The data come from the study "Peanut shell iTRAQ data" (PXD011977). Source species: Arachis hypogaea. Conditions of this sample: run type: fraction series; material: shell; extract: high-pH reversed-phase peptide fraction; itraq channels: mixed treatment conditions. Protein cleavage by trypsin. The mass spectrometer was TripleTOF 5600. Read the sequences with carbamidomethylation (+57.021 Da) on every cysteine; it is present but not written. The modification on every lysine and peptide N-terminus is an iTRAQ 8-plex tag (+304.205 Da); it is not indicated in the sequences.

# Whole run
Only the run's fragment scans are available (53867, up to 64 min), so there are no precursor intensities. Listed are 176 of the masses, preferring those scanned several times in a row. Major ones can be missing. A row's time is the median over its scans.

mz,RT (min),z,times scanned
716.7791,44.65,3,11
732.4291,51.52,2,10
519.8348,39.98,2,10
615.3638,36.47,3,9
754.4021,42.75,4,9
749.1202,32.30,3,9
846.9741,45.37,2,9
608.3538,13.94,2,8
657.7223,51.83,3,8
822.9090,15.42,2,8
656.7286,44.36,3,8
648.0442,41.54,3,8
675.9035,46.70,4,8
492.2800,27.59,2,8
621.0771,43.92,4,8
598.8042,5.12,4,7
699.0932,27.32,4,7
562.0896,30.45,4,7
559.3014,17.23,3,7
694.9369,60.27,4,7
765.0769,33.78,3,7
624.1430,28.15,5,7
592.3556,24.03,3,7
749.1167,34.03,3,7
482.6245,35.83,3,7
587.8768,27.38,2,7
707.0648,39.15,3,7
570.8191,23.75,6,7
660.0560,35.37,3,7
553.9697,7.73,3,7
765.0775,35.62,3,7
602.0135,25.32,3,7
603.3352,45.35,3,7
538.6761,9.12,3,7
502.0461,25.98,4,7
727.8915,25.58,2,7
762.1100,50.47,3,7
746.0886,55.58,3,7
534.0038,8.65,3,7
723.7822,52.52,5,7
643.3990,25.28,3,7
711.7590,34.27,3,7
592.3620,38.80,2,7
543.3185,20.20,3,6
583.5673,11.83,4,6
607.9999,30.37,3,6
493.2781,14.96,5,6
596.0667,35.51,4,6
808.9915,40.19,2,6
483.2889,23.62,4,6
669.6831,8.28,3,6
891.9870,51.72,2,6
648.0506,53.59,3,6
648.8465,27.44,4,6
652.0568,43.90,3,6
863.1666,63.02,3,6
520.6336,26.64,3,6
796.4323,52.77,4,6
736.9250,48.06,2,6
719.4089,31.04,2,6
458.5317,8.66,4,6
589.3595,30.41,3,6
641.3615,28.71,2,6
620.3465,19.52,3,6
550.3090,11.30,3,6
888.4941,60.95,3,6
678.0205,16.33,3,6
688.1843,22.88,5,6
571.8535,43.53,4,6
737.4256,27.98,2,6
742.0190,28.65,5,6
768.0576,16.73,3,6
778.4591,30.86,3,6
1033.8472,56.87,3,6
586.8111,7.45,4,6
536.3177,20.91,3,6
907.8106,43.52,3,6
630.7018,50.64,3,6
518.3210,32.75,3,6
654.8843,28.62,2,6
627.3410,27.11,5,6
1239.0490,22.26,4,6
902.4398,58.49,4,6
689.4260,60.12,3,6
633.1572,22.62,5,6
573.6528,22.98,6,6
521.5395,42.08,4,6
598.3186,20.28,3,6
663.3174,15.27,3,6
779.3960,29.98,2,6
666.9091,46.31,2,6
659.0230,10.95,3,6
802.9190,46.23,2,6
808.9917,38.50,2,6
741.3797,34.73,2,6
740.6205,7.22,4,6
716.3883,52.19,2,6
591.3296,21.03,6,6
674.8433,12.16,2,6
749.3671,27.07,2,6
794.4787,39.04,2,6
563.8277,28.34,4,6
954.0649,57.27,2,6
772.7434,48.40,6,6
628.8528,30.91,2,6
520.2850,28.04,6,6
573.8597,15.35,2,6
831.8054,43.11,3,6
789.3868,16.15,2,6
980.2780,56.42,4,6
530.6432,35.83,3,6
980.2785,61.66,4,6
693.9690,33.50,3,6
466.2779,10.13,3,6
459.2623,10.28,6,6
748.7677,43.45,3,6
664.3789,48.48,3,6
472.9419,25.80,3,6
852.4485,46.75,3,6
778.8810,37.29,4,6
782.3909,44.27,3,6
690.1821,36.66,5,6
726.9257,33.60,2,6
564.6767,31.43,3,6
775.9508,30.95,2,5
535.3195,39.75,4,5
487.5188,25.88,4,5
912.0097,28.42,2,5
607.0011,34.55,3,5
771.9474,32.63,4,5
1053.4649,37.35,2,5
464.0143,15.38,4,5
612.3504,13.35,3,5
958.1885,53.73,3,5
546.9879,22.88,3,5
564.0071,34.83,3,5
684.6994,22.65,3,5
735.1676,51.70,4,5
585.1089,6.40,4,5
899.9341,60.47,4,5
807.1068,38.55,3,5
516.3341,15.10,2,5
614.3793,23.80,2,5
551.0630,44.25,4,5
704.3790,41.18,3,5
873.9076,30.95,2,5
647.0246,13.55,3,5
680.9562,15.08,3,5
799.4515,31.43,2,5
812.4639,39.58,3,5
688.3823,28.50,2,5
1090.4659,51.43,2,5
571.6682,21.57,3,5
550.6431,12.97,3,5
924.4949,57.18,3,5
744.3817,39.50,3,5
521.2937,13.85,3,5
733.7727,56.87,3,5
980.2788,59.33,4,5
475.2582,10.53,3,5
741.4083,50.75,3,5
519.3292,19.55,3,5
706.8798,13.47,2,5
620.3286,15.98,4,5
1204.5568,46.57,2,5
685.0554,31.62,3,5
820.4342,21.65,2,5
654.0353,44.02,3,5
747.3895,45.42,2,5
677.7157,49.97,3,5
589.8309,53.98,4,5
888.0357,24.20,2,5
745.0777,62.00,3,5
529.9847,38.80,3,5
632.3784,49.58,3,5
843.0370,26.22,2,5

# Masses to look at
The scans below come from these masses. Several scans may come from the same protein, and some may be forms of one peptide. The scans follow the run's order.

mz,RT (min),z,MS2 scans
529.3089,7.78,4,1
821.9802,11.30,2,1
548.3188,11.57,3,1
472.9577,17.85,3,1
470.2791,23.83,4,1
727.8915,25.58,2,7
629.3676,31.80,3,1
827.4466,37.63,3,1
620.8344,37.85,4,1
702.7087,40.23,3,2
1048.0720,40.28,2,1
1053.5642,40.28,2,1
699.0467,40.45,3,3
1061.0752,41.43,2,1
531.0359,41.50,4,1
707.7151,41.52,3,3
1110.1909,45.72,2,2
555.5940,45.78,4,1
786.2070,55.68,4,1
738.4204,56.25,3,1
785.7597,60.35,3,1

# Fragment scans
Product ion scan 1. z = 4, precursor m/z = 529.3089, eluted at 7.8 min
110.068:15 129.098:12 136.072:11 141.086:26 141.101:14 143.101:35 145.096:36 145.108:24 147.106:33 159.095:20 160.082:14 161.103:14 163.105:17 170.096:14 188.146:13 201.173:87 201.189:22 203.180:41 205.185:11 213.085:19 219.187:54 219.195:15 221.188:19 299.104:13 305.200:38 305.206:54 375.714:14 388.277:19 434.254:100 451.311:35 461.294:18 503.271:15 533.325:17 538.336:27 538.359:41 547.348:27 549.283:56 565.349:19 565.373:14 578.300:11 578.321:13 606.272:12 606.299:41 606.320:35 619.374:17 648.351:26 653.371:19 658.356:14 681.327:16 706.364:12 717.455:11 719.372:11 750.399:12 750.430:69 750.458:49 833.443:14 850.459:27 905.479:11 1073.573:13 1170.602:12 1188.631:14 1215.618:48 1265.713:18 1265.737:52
Likeliest peptide: EN[Deamidated]GINKVPDSK [confident]
Protein: Uncharacterized protein (Ahy_A01g001768, A0A445EPD7)
Peak assignments: b_1 at 434.254 | y_4 at 750.430 | b_2 at 549.283 | b_6 at 1265.737 | y_2 at 538.359 | b_3 at 606.299 | y_1 at 451.311 | y_3 at 653.371 | y_4²⁺ at 375.714 | b_5 at 833.443 | a_3 at 578.300 | internal GINK at 717.455

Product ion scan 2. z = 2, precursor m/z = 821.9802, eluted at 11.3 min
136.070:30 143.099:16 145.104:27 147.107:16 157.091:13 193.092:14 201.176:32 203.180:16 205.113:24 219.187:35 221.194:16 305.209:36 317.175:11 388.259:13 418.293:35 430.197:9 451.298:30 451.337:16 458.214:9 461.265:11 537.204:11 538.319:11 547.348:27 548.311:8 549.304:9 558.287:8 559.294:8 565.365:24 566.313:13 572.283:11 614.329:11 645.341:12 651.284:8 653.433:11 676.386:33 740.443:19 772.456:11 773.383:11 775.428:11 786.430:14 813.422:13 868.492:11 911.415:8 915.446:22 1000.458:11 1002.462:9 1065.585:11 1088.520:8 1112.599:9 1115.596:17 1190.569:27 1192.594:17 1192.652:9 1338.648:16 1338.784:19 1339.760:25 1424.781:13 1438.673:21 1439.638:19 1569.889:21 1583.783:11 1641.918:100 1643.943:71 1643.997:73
Likeliest peptide: IEEVQSTTK [leaning]
Protein: RuvB-like helicase (Ahy_B09g094897, A0A444XCD3), if the peptide is right
Peak assignments: b_1 at 418.293 | b_3 at 676.386 | b_2 at 547.348 | y_4 at 740.443 | y_5 at 868.492 | b_8 at 1192.652

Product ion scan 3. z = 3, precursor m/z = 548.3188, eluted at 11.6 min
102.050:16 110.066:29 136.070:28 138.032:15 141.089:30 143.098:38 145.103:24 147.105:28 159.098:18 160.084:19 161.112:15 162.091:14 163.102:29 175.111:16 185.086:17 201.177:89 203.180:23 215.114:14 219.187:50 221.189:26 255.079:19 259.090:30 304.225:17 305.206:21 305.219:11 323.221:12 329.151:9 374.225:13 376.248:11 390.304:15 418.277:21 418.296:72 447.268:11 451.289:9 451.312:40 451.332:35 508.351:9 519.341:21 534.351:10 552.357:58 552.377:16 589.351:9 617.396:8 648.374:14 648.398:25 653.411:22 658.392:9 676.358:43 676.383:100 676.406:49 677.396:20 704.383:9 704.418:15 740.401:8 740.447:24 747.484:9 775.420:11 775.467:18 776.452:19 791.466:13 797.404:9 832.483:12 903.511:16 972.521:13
Likeliest peptide: IEEVQSTTK [fairly confident]
Protein: RuvB-like helicase (Ahy_B09g094897, A0A444XCD3)
Peak assignments: b_3 at 676.383 | b_1 at 418.296 | y_2 at 552.357 | y_1 at 451.312 | a_3 at 648.398 | y_4 at 740.447 | y_3 at 653.411 | a_2 at 519.341 | b_5 at 903.511 | a_1 at 390.304 | b_6-H2O at 972.521 | y_2-H2O at 534.351

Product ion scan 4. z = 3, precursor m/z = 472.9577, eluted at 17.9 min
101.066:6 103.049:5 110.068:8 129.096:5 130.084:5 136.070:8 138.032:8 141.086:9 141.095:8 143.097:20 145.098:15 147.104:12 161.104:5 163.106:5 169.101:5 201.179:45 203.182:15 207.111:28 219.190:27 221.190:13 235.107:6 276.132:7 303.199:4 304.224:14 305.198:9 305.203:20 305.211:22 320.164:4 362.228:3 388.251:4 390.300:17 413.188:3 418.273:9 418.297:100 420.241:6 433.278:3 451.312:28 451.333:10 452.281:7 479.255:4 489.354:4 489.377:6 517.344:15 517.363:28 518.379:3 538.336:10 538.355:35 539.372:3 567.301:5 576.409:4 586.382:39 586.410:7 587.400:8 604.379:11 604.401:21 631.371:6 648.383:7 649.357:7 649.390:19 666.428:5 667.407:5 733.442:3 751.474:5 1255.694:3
Likeliest peptide: LVSFQSK [confident]
Protein: Sec16 Sec23-binding domain-containing protein (Ahy_A03g016018, A0A445E1Z9)
Peak assignments: b_1 at 418.297 | b_3-H2O at 586.382 | y_2 at 538.355 | b_2 at 517.363 | y_1 at 451.312 | whole tag at 305.211 | b_3 at 604.401 | y_3-NH3 at 649.390 | a_1 at 390.300 | a_2 at 489.377 | b_4 at 751.474 | a_3 at 576.409 | b_4-H2O at 733.442

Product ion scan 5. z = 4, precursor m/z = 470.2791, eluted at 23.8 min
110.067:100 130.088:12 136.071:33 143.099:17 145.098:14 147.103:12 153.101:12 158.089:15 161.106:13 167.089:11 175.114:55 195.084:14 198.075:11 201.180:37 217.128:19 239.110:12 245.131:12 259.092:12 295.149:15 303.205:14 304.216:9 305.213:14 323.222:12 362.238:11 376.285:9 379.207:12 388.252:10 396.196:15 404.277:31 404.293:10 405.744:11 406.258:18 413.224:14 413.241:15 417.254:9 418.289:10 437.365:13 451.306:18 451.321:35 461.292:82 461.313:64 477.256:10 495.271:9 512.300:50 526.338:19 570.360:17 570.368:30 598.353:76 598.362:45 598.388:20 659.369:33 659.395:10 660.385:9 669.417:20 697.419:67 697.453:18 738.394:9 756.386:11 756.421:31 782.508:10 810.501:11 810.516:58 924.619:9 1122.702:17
Likeliest peptide: VGHVLLQAPFVTHR [confident]
Protein: Amidase domain-containing protein (Ahy_B03g062391, A0A444ZUG5)
Peak assignments: b_4 at 697.419 | b_5 at 810.516 | y_4 at 512.300 | b_3 at 598.362 | y_5 at 659.369 | y_6 at 756.421 | b_1 at 404.277 | a_3 at 570.368 | b_7²⁺ at 526.338 | b_8 at 1122.702 | y_3-NH3 at 396.196 | y_2-NH3 at 295.149 | whole tag at 305.213 | y_3 at 413.224 | y_4-NH3 at 495.271 | y_6-H2O at 738.394 | a_1 at 376.285

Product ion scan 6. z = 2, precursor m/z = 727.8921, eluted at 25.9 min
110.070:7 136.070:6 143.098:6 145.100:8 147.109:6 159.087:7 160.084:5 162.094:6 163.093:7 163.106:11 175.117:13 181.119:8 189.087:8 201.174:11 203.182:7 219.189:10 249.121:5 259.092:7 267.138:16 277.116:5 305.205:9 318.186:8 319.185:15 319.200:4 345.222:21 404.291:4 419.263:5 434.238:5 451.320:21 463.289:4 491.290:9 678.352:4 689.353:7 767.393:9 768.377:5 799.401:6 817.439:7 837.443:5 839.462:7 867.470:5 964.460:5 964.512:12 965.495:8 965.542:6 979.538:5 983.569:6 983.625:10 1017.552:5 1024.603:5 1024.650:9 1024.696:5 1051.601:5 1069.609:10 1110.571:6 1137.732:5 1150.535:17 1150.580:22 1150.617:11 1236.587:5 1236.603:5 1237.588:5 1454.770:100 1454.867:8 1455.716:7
Likeliest peptide: WFQGTADAVR [fairly confident]
Protein: Glucose-1-phosphate adenylyltransferase (Ahy_A07g036278, A0A445CFS5)
Peak assignments: prec at 1454.770 | y_3 at 345.222 | y_1 at 175.117 | b_1 at 491.290 | y_7 at 689.353 | y_8-H2O at 799.401 | a_1 at 463.289

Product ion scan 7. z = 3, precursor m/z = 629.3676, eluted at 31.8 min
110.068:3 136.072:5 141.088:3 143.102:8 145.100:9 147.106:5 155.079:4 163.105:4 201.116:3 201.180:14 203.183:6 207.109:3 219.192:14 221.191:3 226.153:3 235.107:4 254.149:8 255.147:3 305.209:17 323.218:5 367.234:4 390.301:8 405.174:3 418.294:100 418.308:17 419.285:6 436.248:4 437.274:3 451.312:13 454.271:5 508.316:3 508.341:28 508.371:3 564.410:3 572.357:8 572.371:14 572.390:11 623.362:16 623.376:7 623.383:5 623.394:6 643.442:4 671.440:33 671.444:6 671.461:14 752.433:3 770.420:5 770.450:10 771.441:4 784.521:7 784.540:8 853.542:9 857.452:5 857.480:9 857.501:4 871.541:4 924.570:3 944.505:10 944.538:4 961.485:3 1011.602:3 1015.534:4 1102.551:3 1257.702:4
Likeliest peptide: IPGVISASSFDGK [confident]
Protein: Sec16 Sec23-binding domain-containing protein (Ahy_A03g016018, A0A445E1Z9)
Peak assignments: b_1 at 418.294 | b_4 at 671.440 | y_2 at 508.341 | whole tag at 305.209 | y_3 at 623.362 | b_3 at 572.371 | y_1 at 451.312 | y_6 at 944.505 | y_5 at 857.480 | b_6-H2O at 853.542 | a_1 at 390.301 | internal PGV at 254.149 | b_5 at 784.521 | y_4 at 770.420 | b_6 at 871.541 | internal SF at 235.107 | internal PGVI at 367.234 | y_7 at 1015.534 | a_4 at 643.442 | y_8 at 1102.551 | b_7-H2O at 924.570 | y_4-H2O at 752.433 | b_8-H2O at 1011.602

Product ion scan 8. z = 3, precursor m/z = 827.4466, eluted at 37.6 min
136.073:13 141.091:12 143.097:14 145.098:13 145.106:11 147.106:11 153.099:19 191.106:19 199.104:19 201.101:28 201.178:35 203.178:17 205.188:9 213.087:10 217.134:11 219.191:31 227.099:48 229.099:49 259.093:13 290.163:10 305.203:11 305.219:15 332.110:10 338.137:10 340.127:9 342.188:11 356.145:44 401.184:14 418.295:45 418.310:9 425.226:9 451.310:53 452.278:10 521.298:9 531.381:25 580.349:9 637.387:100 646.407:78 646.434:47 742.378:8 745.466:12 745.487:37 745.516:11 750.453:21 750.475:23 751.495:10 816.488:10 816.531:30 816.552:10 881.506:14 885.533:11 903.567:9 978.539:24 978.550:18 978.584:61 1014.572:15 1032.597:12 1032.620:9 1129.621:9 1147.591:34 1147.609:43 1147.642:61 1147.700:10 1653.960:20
Likeliest peptide: LLDVASEDPEEPMIGEK [confident]
Protein: Uncharacterized protein (Ahy_A01g001768, A0A445EPD7)
Peak assignments: y_3 at 637.387 | b_3 at 646.407 | y_1 at 451.310 | b_1 at 418.295 | internal PEE at 356.145 | b_8 at 1147.609 | b_2 at 531.381 | y_4 at 750.475 | y_6 at 978.550 | b_7-H2O at 1014.572 | y_5 at 881.506 | b_4 at 745.466 | b_7 at 1032.597 | b_6-H2O at 885.533 | internal PEE-H2O at 338.137 | internal SED at 332.110 | b_8-H2O at 1129.621 | y_2 at 580.349

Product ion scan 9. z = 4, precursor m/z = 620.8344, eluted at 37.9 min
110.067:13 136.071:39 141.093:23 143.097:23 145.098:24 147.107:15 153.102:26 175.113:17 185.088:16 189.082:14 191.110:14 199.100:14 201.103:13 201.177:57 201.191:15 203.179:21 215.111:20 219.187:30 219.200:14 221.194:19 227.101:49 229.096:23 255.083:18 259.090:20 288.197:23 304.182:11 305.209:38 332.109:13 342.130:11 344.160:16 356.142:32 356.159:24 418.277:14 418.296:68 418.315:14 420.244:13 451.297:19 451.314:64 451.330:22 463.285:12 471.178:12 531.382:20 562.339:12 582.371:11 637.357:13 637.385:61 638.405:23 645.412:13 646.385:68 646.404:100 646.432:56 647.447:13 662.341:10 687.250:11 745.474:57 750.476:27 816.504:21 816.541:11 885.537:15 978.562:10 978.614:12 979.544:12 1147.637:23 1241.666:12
The same neutral mass as scan 8, at another charge and at about the same time. Recurring here: scan 8's b_1, b_2, b_3, b_4, y_1, y_3, y_4 and y_6.
Likeliest peptide: LLDVASEDPEEPMIGEK [confident]
Protein: Uncharacterized protein (Ahy_A01g001768, A0A445EPD7)
Peak assignments: b_3 at 646.404 | b_1 at 418.296 | y_1 at 451.314 | y_3 at 637.385 | b_4 at 745.474 | y_4 at 750.476 | b_8 at 1147.637 | b_5 at 816.504 | b_2 at 531.382 | b_6-H2O at 885.537 | internal SED at 332.109 | internal EDP at 342.130 | y_6 at 978.562

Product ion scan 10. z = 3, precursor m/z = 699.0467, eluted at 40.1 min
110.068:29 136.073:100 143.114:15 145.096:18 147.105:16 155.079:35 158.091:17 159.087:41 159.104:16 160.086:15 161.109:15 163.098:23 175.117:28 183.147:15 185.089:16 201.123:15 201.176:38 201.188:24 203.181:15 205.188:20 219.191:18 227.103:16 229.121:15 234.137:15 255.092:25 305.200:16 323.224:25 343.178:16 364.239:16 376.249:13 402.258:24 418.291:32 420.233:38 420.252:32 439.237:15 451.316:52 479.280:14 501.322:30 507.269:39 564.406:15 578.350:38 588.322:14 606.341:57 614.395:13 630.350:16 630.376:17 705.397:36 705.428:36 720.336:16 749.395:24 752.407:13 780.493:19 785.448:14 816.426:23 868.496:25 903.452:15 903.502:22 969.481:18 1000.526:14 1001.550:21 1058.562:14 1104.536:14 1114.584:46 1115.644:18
Likeliest peptide: DSVVYLGGPSWEVGLGR [confident]
Protein: Peroxidase (Ahy_B07g088109, A0A444YDQ8)
Peak assignments: Y immonium at 136.073 | b_3 at 606.341 | y_11 at 1114.584 | b_2 at 507.269 | a_3 at 578.350 | b_1 at 420.233 | b_4 at 705.397 | y_5 at 501.322 | y_1 at 175.117 | y_7 at 816.426 | y_1-NH3 at 158.091 | y_6 at 630.350 | y_8 at 903.452 | y_9 at 1000.526 | b_3-H2O at 588.322 | a_2 at 479.280

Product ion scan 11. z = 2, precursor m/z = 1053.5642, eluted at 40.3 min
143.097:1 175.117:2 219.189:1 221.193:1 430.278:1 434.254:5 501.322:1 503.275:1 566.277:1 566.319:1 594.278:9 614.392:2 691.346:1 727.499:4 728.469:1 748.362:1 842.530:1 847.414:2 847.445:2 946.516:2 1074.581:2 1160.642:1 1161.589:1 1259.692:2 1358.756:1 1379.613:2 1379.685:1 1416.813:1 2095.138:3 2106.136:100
Likeliest peptide: ECPGVVSCADILALAAR [confident]
Protein: Peroxidase (Ahy_B07g088109, A0A444YDQ8)
Peak assignments: b_2 at 594.278 | b_1 at 434.254 | y_12 at 1259.692 | b_10 at 1379.613 | y_6 at 614.392 | b_5 at 847.414 | y_1 at 175.117 | b_4 at 748.362 | b_3 at 691.346 | y_13 at 1358.756 | y_4 at 430.278 | y_5 at 501.322

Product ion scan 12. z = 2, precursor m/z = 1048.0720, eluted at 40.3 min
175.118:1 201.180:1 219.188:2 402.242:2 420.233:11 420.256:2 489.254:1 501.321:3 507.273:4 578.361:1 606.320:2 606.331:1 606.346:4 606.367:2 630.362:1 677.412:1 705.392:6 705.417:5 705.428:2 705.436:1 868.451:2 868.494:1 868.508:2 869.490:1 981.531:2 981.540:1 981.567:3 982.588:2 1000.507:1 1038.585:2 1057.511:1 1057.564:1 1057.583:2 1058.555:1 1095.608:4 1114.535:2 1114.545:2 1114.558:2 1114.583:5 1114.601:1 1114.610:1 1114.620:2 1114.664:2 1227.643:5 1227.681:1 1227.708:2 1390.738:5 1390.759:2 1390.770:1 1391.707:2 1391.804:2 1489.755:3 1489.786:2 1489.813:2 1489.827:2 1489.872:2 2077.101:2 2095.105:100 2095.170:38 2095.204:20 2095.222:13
The same neutral mass as scan 10, in a different charge state and at about the same time. Shared peaks include scan 10's b_1, b_2, b_3, y_1, y_5, y_6 and y_9.
Likeliest peptide: DSVVYLGGPSWEVGLGR [confident]
Protein: Peroxidase (Ahy_B07g088109, A0A444YDQ8)
Peak assignments: b_1 at 420.233 | b_4 at 705.417 | y_13 at 1390.738 | y_12 at 1227.643 | b_2 at 507.273 | b_3 at 606.346 | b_8 at 1095.608 | y_5 at 501.321 | b_6 at 981.567 | y_11 at 1114.558 | b_7 at 1038.585 | y_14 at 1489.786 | y_4 at 402.242 | y_6 at 630.362 | b_2-H2O at 489.254 | b_5+i at 869.490 | y_9 at 1000.507 | y_1 at 175.118 | b_5 at 868.494 | y_10 at 1057.564

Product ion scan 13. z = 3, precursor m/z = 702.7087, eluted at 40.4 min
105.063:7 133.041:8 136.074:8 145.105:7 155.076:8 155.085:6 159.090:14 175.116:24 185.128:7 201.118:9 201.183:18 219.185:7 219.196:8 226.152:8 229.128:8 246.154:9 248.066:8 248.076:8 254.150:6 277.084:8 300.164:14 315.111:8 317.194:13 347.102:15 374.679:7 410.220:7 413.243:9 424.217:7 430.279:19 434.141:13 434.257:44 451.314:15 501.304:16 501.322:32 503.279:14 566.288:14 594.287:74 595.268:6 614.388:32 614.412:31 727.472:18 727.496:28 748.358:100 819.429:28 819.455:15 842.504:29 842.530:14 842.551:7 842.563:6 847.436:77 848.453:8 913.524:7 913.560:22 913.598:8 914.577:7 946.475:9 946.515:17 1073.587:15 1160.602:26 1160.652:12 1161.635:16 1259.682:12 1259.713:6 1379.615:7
Same neutral mass as scan 11, at another charge and at about the same time. Recurring here: that scan's b_2, b_4, b_10, y_1, y_4, y_5, y_6 and y_12.
Likeliest peptide: ECPGVVSCADILALAAR [confident]
Protein: Peroxidase (Ahy_B07g088109, A0A444YDQ8)
Peak assignments: b_4 at 748.358 | b_5 at 847.436 | b_2 at 594.287 | b_1 at 434.257 | y_6 at 614.388 | y_5 at 501.322 | y_8 at 842.504 | y_11 at 1160.602 | y_1 at 175.116 | y_9 at 913.560 | y_4 at 430.279 | y_7 at 727.472 | b_6 at 946.515 | y_10 at 1073.587 | internal CAD at 347.102 | a_2 at 566.288 | y_3-NH3 at 300.164 | y_3 at 317.194 | y_12 at 1259.682 | y_2 at 246.154 | y_4-NH3 at 413.243 | y_2-NH3 at 229.128 | internal CPG at 315.111 | internal LA at 185.128 | b_10 at 1379.615 | internal PGV at 254.150

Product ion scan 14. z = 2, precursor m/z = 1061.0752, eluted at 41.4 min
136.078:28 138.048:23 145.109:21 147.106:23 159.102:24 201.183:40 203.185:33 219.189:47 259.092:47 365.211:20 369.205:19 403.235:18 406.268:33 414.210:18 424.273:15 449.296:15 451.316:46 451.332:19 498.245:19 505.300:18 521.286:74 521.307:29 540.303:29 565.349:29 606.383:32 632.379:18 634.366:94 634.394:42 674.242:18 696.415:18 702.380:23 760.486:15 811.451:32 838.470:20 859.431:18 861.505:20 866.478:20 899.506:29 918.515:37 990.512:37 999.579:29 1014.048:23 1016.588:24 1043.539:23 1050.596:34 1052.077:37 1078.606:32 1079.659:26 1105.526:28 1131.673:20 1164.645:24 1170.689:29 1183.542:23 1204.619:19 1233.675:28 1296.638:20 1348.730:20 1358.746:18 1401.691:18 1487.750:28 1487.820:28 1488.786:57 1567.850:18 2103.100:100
Likeliest peptide: TDLPSVVDMYMNK [confident]
Protein: Alcohol dehydrogenase 1 (Ahy_B02g060631, A0A445AIW1)
Peak assignments: b_3 at 634.366 | b_2 at 521.286 | y_1 at 451.316 | y_5 at 990.512 | prec-H2O²⁺ at 1052.077 | b_1 at 406.268 | a_3 at 606.383 | b_6-H2O at 899.506 | y_10 at 1487.750 | Y immonium at 136.078 | y_6 at 1105.526 | b_7 at 1016.588 | y_7 at 1204.619 | y_3 at 696.415

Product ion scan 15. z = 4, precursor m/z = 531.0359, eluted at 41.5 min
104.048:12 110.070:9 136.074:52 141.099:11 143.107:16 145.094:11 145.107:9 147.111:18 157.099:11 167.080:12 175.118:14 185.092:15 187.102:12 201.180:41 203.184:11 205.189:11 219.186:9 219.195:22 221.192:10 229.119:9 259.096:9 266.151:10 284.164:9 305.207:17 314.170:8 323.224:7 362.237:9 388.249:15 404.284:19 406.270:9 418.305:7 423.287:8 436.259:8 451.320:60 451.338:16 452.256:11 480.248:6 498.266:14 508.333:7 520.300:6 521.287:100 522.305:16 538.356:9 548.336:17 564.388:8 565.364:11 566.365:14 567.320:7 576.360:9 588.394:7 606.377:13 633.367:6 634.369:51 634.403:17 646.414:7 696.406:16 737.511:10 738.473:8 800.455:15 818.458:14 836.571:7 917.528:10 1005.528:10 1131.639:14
Same neutral mass as scan 14, in a different charge state and at about the same time. The peaks in common include that scan's b_2, b_3, y_1 and y_3.
Likeliest peptide: TDLPSVVDMYMNK [confident]
Protein: Alcohol dehydrogenase 1 (Ahy_B02g060631, A0A445AIW1)
Peak assignments: b_2 at 521.287 | y_1 at 451.320 | Y immonium at 136.074 | b_3 at 634.369 | y_2-NH3 at 548.336 | y_3 at 696.406 | b_5-H2O at 800.455 | b_5 at 818.458 | a_3 at 606.377 | y_2 at 565.364 | b_6 at 917.528 | internal PSV-H2O at 266.151 | internal PSV at 284.164 | internal VVD at 314.170

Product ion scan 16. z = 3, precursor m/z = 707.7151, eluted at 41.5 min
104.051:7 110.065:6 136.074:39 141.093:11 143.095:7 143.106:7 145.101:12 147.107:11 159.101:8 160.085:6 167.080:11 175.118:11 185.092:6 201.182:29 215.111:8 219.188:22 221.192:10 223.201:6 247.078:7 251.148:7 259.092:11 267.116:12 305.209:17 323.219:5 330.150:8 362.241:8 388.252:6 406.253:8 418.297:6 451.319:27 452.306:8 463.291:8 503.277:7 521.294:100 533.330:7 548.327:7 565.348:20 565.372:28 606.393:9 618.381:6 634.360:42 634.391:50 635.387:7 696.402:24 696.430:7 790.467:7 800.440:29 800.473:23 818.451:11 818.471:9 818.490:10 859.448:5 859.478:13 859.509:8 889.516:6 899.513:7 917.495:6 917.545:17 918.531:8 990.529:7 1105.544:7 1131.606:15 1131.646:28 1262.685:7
The same neutral mass as scan 15, in a different charge state and at about the same time. The peaks in common include scan 15's b_2, b_3, b_5, y_1, y_2 and y_3.
Likeliest peptide: TDLPSVVDMYMNK [confident]
Protein: Alcohol dehydrogenase 1 (Ahy_B02g060631, A0A445AIW1)
Peak assignments: b_2 at 521.294 | b_3 at 634.360 | Y immonium at 136.074 | b_5-H2O at 800.440 | y_2 at 565.372 | y_1 at 451.319 | y_3 at 696.402 | b_8 at 1131.606 | y_4 at 859.478 | internal PS-H2O at 167.080 | b_5 at 818.451 | b_1 at 406.253 | y_6 at 1105.544 | b_9 at 1262.685 | b_2-H2O at 503.277 | b_6-H2O at 899.513 | y_2-NH3 at 548.327 | M immonium at 104.051 | a_5 at 790.467 | internal PS at 185.092

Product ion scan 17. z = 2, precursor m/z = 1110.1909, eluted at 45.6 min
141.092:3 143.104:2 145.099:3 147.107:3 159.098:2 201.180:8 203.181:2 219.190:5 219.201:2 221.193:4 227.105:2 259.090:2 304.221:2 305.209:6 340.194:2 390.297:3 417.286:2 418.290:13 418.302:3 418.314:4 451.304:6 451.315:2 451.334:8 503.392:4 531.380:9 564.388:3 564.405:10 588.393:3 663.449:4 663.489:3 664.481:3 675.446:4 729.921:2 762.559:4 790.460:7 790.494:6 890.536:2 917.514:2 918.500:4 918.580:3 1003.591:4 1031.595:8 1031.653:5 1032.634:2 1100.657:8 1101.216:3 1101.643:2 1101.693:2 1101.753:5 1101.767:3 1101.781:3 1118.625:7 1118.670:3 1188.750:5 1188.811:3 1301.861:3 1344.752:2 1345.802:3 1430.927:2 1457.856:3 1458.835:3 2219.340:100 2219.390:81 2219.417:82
Likeliest peptide: LLGSDQLSPELVVLK [fairly confident]
Protein: Sec16 Sec23-binding domain-containing protein (Ahy_A03g016018, A0A445E1Z9)
Peak assignments: prec at 2219.340 | y_2 at 564.405 | b_2 at 531.380 | b_7 at 1031.595 | b_5 at 790.460 | b_8 at 1118.625 | y_8 at 1188.750 | b_4 at 675.446 | a_2 at 503.392 | a_1 at 390.297 | b_3 at 588.393 | b_1 at 418.302 | prec-NH3²⁺ at 1101.643 | b_10 at 1344.752 | y_1 at 451.315

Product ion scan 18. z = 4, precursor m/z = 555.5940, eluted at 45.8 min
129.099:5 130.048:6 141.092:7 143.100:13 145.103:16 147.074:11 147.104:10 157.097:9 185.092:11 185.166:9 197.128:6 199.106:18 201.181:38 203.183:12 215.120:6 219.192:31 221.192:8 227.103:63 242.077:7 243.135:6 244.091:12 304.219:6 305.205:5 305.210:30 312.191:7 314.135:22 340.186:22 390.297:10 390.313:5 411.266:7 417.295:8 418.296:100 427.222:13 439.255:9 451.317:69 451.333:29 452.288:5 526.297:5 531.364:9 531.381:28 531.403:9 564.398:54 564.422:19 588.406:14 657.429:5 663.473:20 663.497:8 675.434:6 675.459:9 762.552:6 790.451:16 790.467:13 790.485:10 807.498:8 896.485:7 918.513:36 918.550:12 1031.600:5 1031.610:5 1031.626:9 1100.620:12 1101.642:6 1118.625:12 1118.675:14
The same neutral mass as scan 17, in a different charge state and at about the same time. Recurring here: scan 17's b_2, b_3, b_4, b_5, b_7, b_8, y_1 and y_2.
Likeliest peptide: LLGSDQLSPELVVLK [confident]
Protein: Sec16 Sec23-binding domain-containing protein (Ahy_A03g016018, A0A445E1Z9)
Peak assignments: b_1 at 418.296 | y_1 at 451.317 | y_2 at 564.398 | b_6 at 918.513 | whole tag at 305.210 | b_2 at 531.381 | internal SPE at 314.135 | internal PEL at 340.186 | y_3 at 663.473 | b_3 at 588.406 | b_5 at 790.467 | b_8-H2O at 1100.620 | b_8 at 1118.625 | a_1 at 390.297 | internal PELV at 439.255 | y_4 at 762.552 | b_4 at 675.434 | b_4-H2O at 657.429 | b_7 at 1031.600

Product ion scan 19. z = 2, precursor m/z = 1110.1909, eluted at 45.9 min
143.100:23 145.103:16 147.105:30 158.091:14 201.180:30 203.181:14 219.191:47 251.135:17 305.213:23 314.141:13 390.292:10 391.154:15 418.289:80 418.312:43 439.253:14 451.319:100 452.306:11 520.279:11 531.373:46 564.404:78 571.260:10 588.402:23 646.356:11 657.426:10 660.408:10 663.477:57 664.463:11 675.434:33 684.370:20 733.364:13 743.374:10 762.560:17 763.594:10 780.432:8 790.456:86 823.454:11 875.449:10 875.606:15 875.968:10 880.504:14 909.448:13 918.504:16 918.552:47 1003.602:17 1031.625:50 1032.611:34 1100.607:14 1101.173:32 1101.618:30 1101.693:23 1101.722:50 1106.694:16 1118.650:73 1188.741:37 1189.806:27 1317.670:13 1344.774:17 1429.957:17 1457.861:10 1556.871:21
The same precursor as scan 17 and at about the same time. Shared peaks include that scan's b_2, b_3, b_4, b_5, y_1, y_2 and y_8.
Likeliest peptide: LLGSDQLSPELVVLK [confident]
Protein: Sec16 Sec23-binding domain-containing protein (Ahy_A03g016018, A0A445E1Z9)
Peak assignments: y_1 at 451.319 | b_5 at 790.456 | b_1 at 418.289 | y_2 at 564.404 | b_8 at 1118.650 | y_3 at 663.477 | y_7 at 1101.722 | b_2 at 531.373 | y_8 at 1188.741 | b_4 at 675.434 | prec-H2O²⁺ at 1101.173 | b_8-NH3 at 1101.618 | whole tag at 305.213 | b_3 at 588.402 | b_12 at 1556.871 | b_6 at 918.504 | y_5 at 875.606 | internal PELV at 439.253 | b_8-H2O at 1100.607 | b_4-H2O at 657.426

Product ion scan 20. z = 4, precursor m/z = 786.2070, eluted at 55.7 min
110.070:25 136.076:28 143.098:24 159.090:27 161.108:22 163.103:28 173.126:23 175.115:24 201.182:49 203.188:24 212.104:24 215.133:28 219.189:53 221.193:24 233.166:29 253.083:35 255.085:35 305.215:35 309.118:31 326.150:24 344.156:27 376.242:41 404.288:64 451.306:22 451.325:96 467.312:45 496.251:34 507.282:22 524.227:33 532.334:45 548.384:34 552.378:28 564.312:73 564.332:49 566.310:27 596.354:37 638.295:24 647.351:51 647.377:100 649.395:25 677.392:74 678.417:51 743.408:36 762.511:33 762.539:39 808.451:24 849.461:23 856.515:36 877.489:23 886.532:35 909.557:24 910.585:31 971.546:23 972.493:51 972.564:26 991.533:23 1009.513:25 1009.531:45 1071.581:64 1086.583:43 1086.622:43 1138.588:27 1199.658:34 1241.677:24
Likeliest peptide: VGADPNNVVSIILGGGSGAHLFPLTK [fairly confident]
Protein: Glucose-1-phosphate adenylyltransferase (Ahy_A07g036278, A0A445CFS5)
Peak assignments: b_4 at 647.377 | y_1 at 451.325 | b_8 at 1071.581 | b_1 at 404.288 | b_7 at 972.493 | b_3 at 532.334 | whole tag at 305.215 | y_15²⁺ at 886.532 | y_4 at 762.511 | y_2 at 552.378 | H immonium at 110.070 | internal PNN at 326.150 | y_5 at 909.557

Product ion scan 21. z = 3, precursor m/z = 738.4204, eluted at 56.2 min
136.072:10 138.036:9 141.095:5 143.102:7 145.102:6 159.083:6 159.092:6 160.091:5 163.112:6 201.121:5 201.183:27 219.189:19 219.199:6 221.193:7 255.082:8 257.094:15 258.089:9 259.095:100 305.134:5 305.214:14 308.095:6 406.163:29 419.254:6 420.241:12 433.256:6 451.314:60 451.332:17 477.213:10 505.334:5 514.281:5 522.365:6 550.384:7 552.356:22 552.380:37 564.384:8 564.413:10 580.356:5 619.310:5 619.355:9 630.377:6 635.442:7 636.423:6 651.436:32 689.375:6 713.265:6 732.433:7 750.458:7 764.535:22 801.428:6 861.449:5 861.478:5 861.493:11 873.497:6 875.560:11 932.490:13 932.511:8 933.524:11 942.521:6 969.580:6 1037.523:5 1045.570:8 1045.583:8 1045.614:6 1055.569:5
Likeliest peptide: NAEIEALLSSMDALK [confident]
Protein: Golgin-84 (Ahy_A05g023250, A0A445D2T1)
Peak assignments: y_1 at 451.314 | whole tag at 305.214 | b_6 at 932.490 | y_2 at 564.413 | b_7 at 1045.583 | y_4 at 750.458 | b_4 at 732.433 | y_3 at 635.442 | b_1 at 419.254 | b_5 at 861.449 | y_7 at 1055.569

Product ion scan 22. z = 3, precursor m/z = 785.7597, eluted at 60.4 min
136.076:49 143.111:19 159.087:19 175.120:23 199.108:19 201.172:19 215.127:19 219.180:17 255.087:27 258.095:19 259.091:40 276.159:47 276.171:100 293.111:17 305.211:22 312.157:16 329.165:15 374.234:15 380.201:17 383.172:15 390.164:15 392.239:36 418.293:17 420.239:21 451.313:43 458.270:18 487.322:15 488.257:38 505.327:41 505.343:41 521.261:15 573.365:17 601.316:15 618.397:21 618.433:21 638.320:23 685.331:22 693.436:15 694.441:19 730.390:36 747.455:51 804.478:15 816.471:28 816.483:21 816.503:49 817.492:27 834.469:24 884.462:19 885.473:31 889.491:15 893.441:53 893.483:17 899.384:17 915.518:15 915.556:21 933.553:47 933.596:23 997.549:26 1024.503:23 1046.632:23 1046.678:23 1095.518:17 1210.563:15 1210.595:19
Likeliest peptide: SILESVLVDAMYEIPDTR [confident]
Protein: Clp ATPase C-terminal domain-containing protein (Ahy_A08g038004, A0A445BSD6)
Peak assignments: y_2 at 276.171 | y_7 at 893.441 | b_4 at 747.455 | Y immonium at 136.076 | b_6 at 933.553 | b_2 at 505.327 | b_1 at 392.239 | y_1 at 175.120 | b_7 at 1046.632 | whole tag at 305.211 | b_6-H2O at 915.556 | b_5-H2O at 816.483 | y_9 at 1095.518 | b_2-H2O at 487.322 | y_10 at 1210.563

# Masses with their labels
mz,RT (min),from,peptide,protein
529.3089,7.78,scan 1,EN[Deamidated]GINKVPDSK,Uncharacterized protein (A0A445EPD7)
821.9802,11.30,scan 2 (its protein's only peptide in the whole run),IEEVQSTTK (uncertain),"RuvB-like helicase (A0A444XCD3), if the peptide is right (rests on one peptide)"
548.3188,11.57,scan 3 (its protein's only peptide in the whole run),IEEVQSTTK,RuvB-like helicase (A0A444XCD3) (rests on one peptide)
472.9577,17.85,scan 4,LVSFQSK,Sec16 Sec23-binding domain-containing protein (A0A445E1Z9)
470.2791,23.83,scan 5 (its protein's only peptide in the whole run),VGHVLLQAPFVTHR,Amidase domain-containing protein (A0A444ZUG5) (rests on one peptide)
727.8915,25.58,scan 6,WFQGTADAVR,Glucose-1-phosphate adenylyltransferase (A0A445CFS5)
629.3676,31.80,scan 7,IPGVISASSFDGK,Sec16 Sec23-binding domain-containing protein (A0A445E1Z9)
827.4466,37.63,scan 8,LLDVASEDPEEPMIGEK,Uncharacterized protein (A0A445EPD7)
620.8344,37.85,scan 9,LLDVASEDPEEPMIGEK,Uncharacterized protein (A0A445EPD7)
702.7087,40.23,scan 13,ECPGVVSCADILALAAR,Peroxidase (A0A444YDQ8)
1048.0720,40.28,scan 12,DSVVYLGGPSWEVGLGR,Peroxidase (A0A444YDQ8)
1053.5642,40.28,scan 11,ECPGVVSCADILALAAR,Peroxidase (A0A444YDQ8)
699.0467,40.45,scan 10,DSVVYLGGPSWEVGLGR,Peroxidase (A0A444YDQ8)
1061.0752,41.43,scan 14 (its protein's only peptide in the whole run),TDLPSVVDMYMNK,Alcohol dehydrogenase 1 (A0A445AIW1) (rests on one peptide)
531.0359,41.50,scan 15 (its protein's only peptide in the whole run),TDLPSVVDMYMNK,Alcohol dehydrogenase 1 (A0A445AIW1) (rests on one peptide)
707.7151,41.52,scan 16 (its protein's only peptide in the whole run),TDLPSVVDMYMNK,Alcohol dehydrogenase 1 (A0A445AIW1) (rests on one peptide)
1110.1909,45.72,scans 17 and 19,LLGSDQLSPELVVLK,Sec16 Sec23-binding domain-containing protein (A0A445E1Z9)
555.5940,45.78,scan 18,LLGSDQLSPELVVLK,Sec16 Sec23-binding domain-containing protein (A0A445E1Z9)
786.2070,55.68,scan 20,VGADPNNVVSIILGGGSGAHLFPLTK,Glucose-1-phosphate adenylyltransferase (A0A445CFS5)
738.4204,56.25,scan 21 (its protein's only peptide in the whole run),NAEIEALLSSMDALK,Golgin-84 (A0A445D2T1) (rests on one peptide)
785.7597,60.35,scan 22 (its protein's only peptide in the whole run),SILESVLVDAMYEIPDTR,Clp ATPase C-terminal domain-containing protein (A0A445BSD6) (rests on one peptide)

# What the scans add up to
- Scans 1, 8 and 9: 2 peptides of Uncharacterized protein (Ahy_A01g001768, A0A445EPD7). These scans cover residues 622-632 and 964-980 of its 1136 residues.
- Scans 4, 7, 17, 18 and 19: 3 peptides of Sec16 Sec23-binding domain-containing protein (Ahy_A03g016018, A0A445E1Z9). These scans cover residues 318-330, 374-380 and 761-775 of its 1117 residues.
- Scans 6 and 20: 2 peptides of Glucose-1-phosphate adenylyltransferase (Ahy_A07g036278, A0A445CFS5). These scans cover residues 85-110 and 188-197 of its 524 residues.
- Scans 10, 11, 12 and 13: 2 peptides of Peroxidase (Ahy_B07g088109, A0A444YDQ8). These scans cover residues 115-148 of its 319 residues.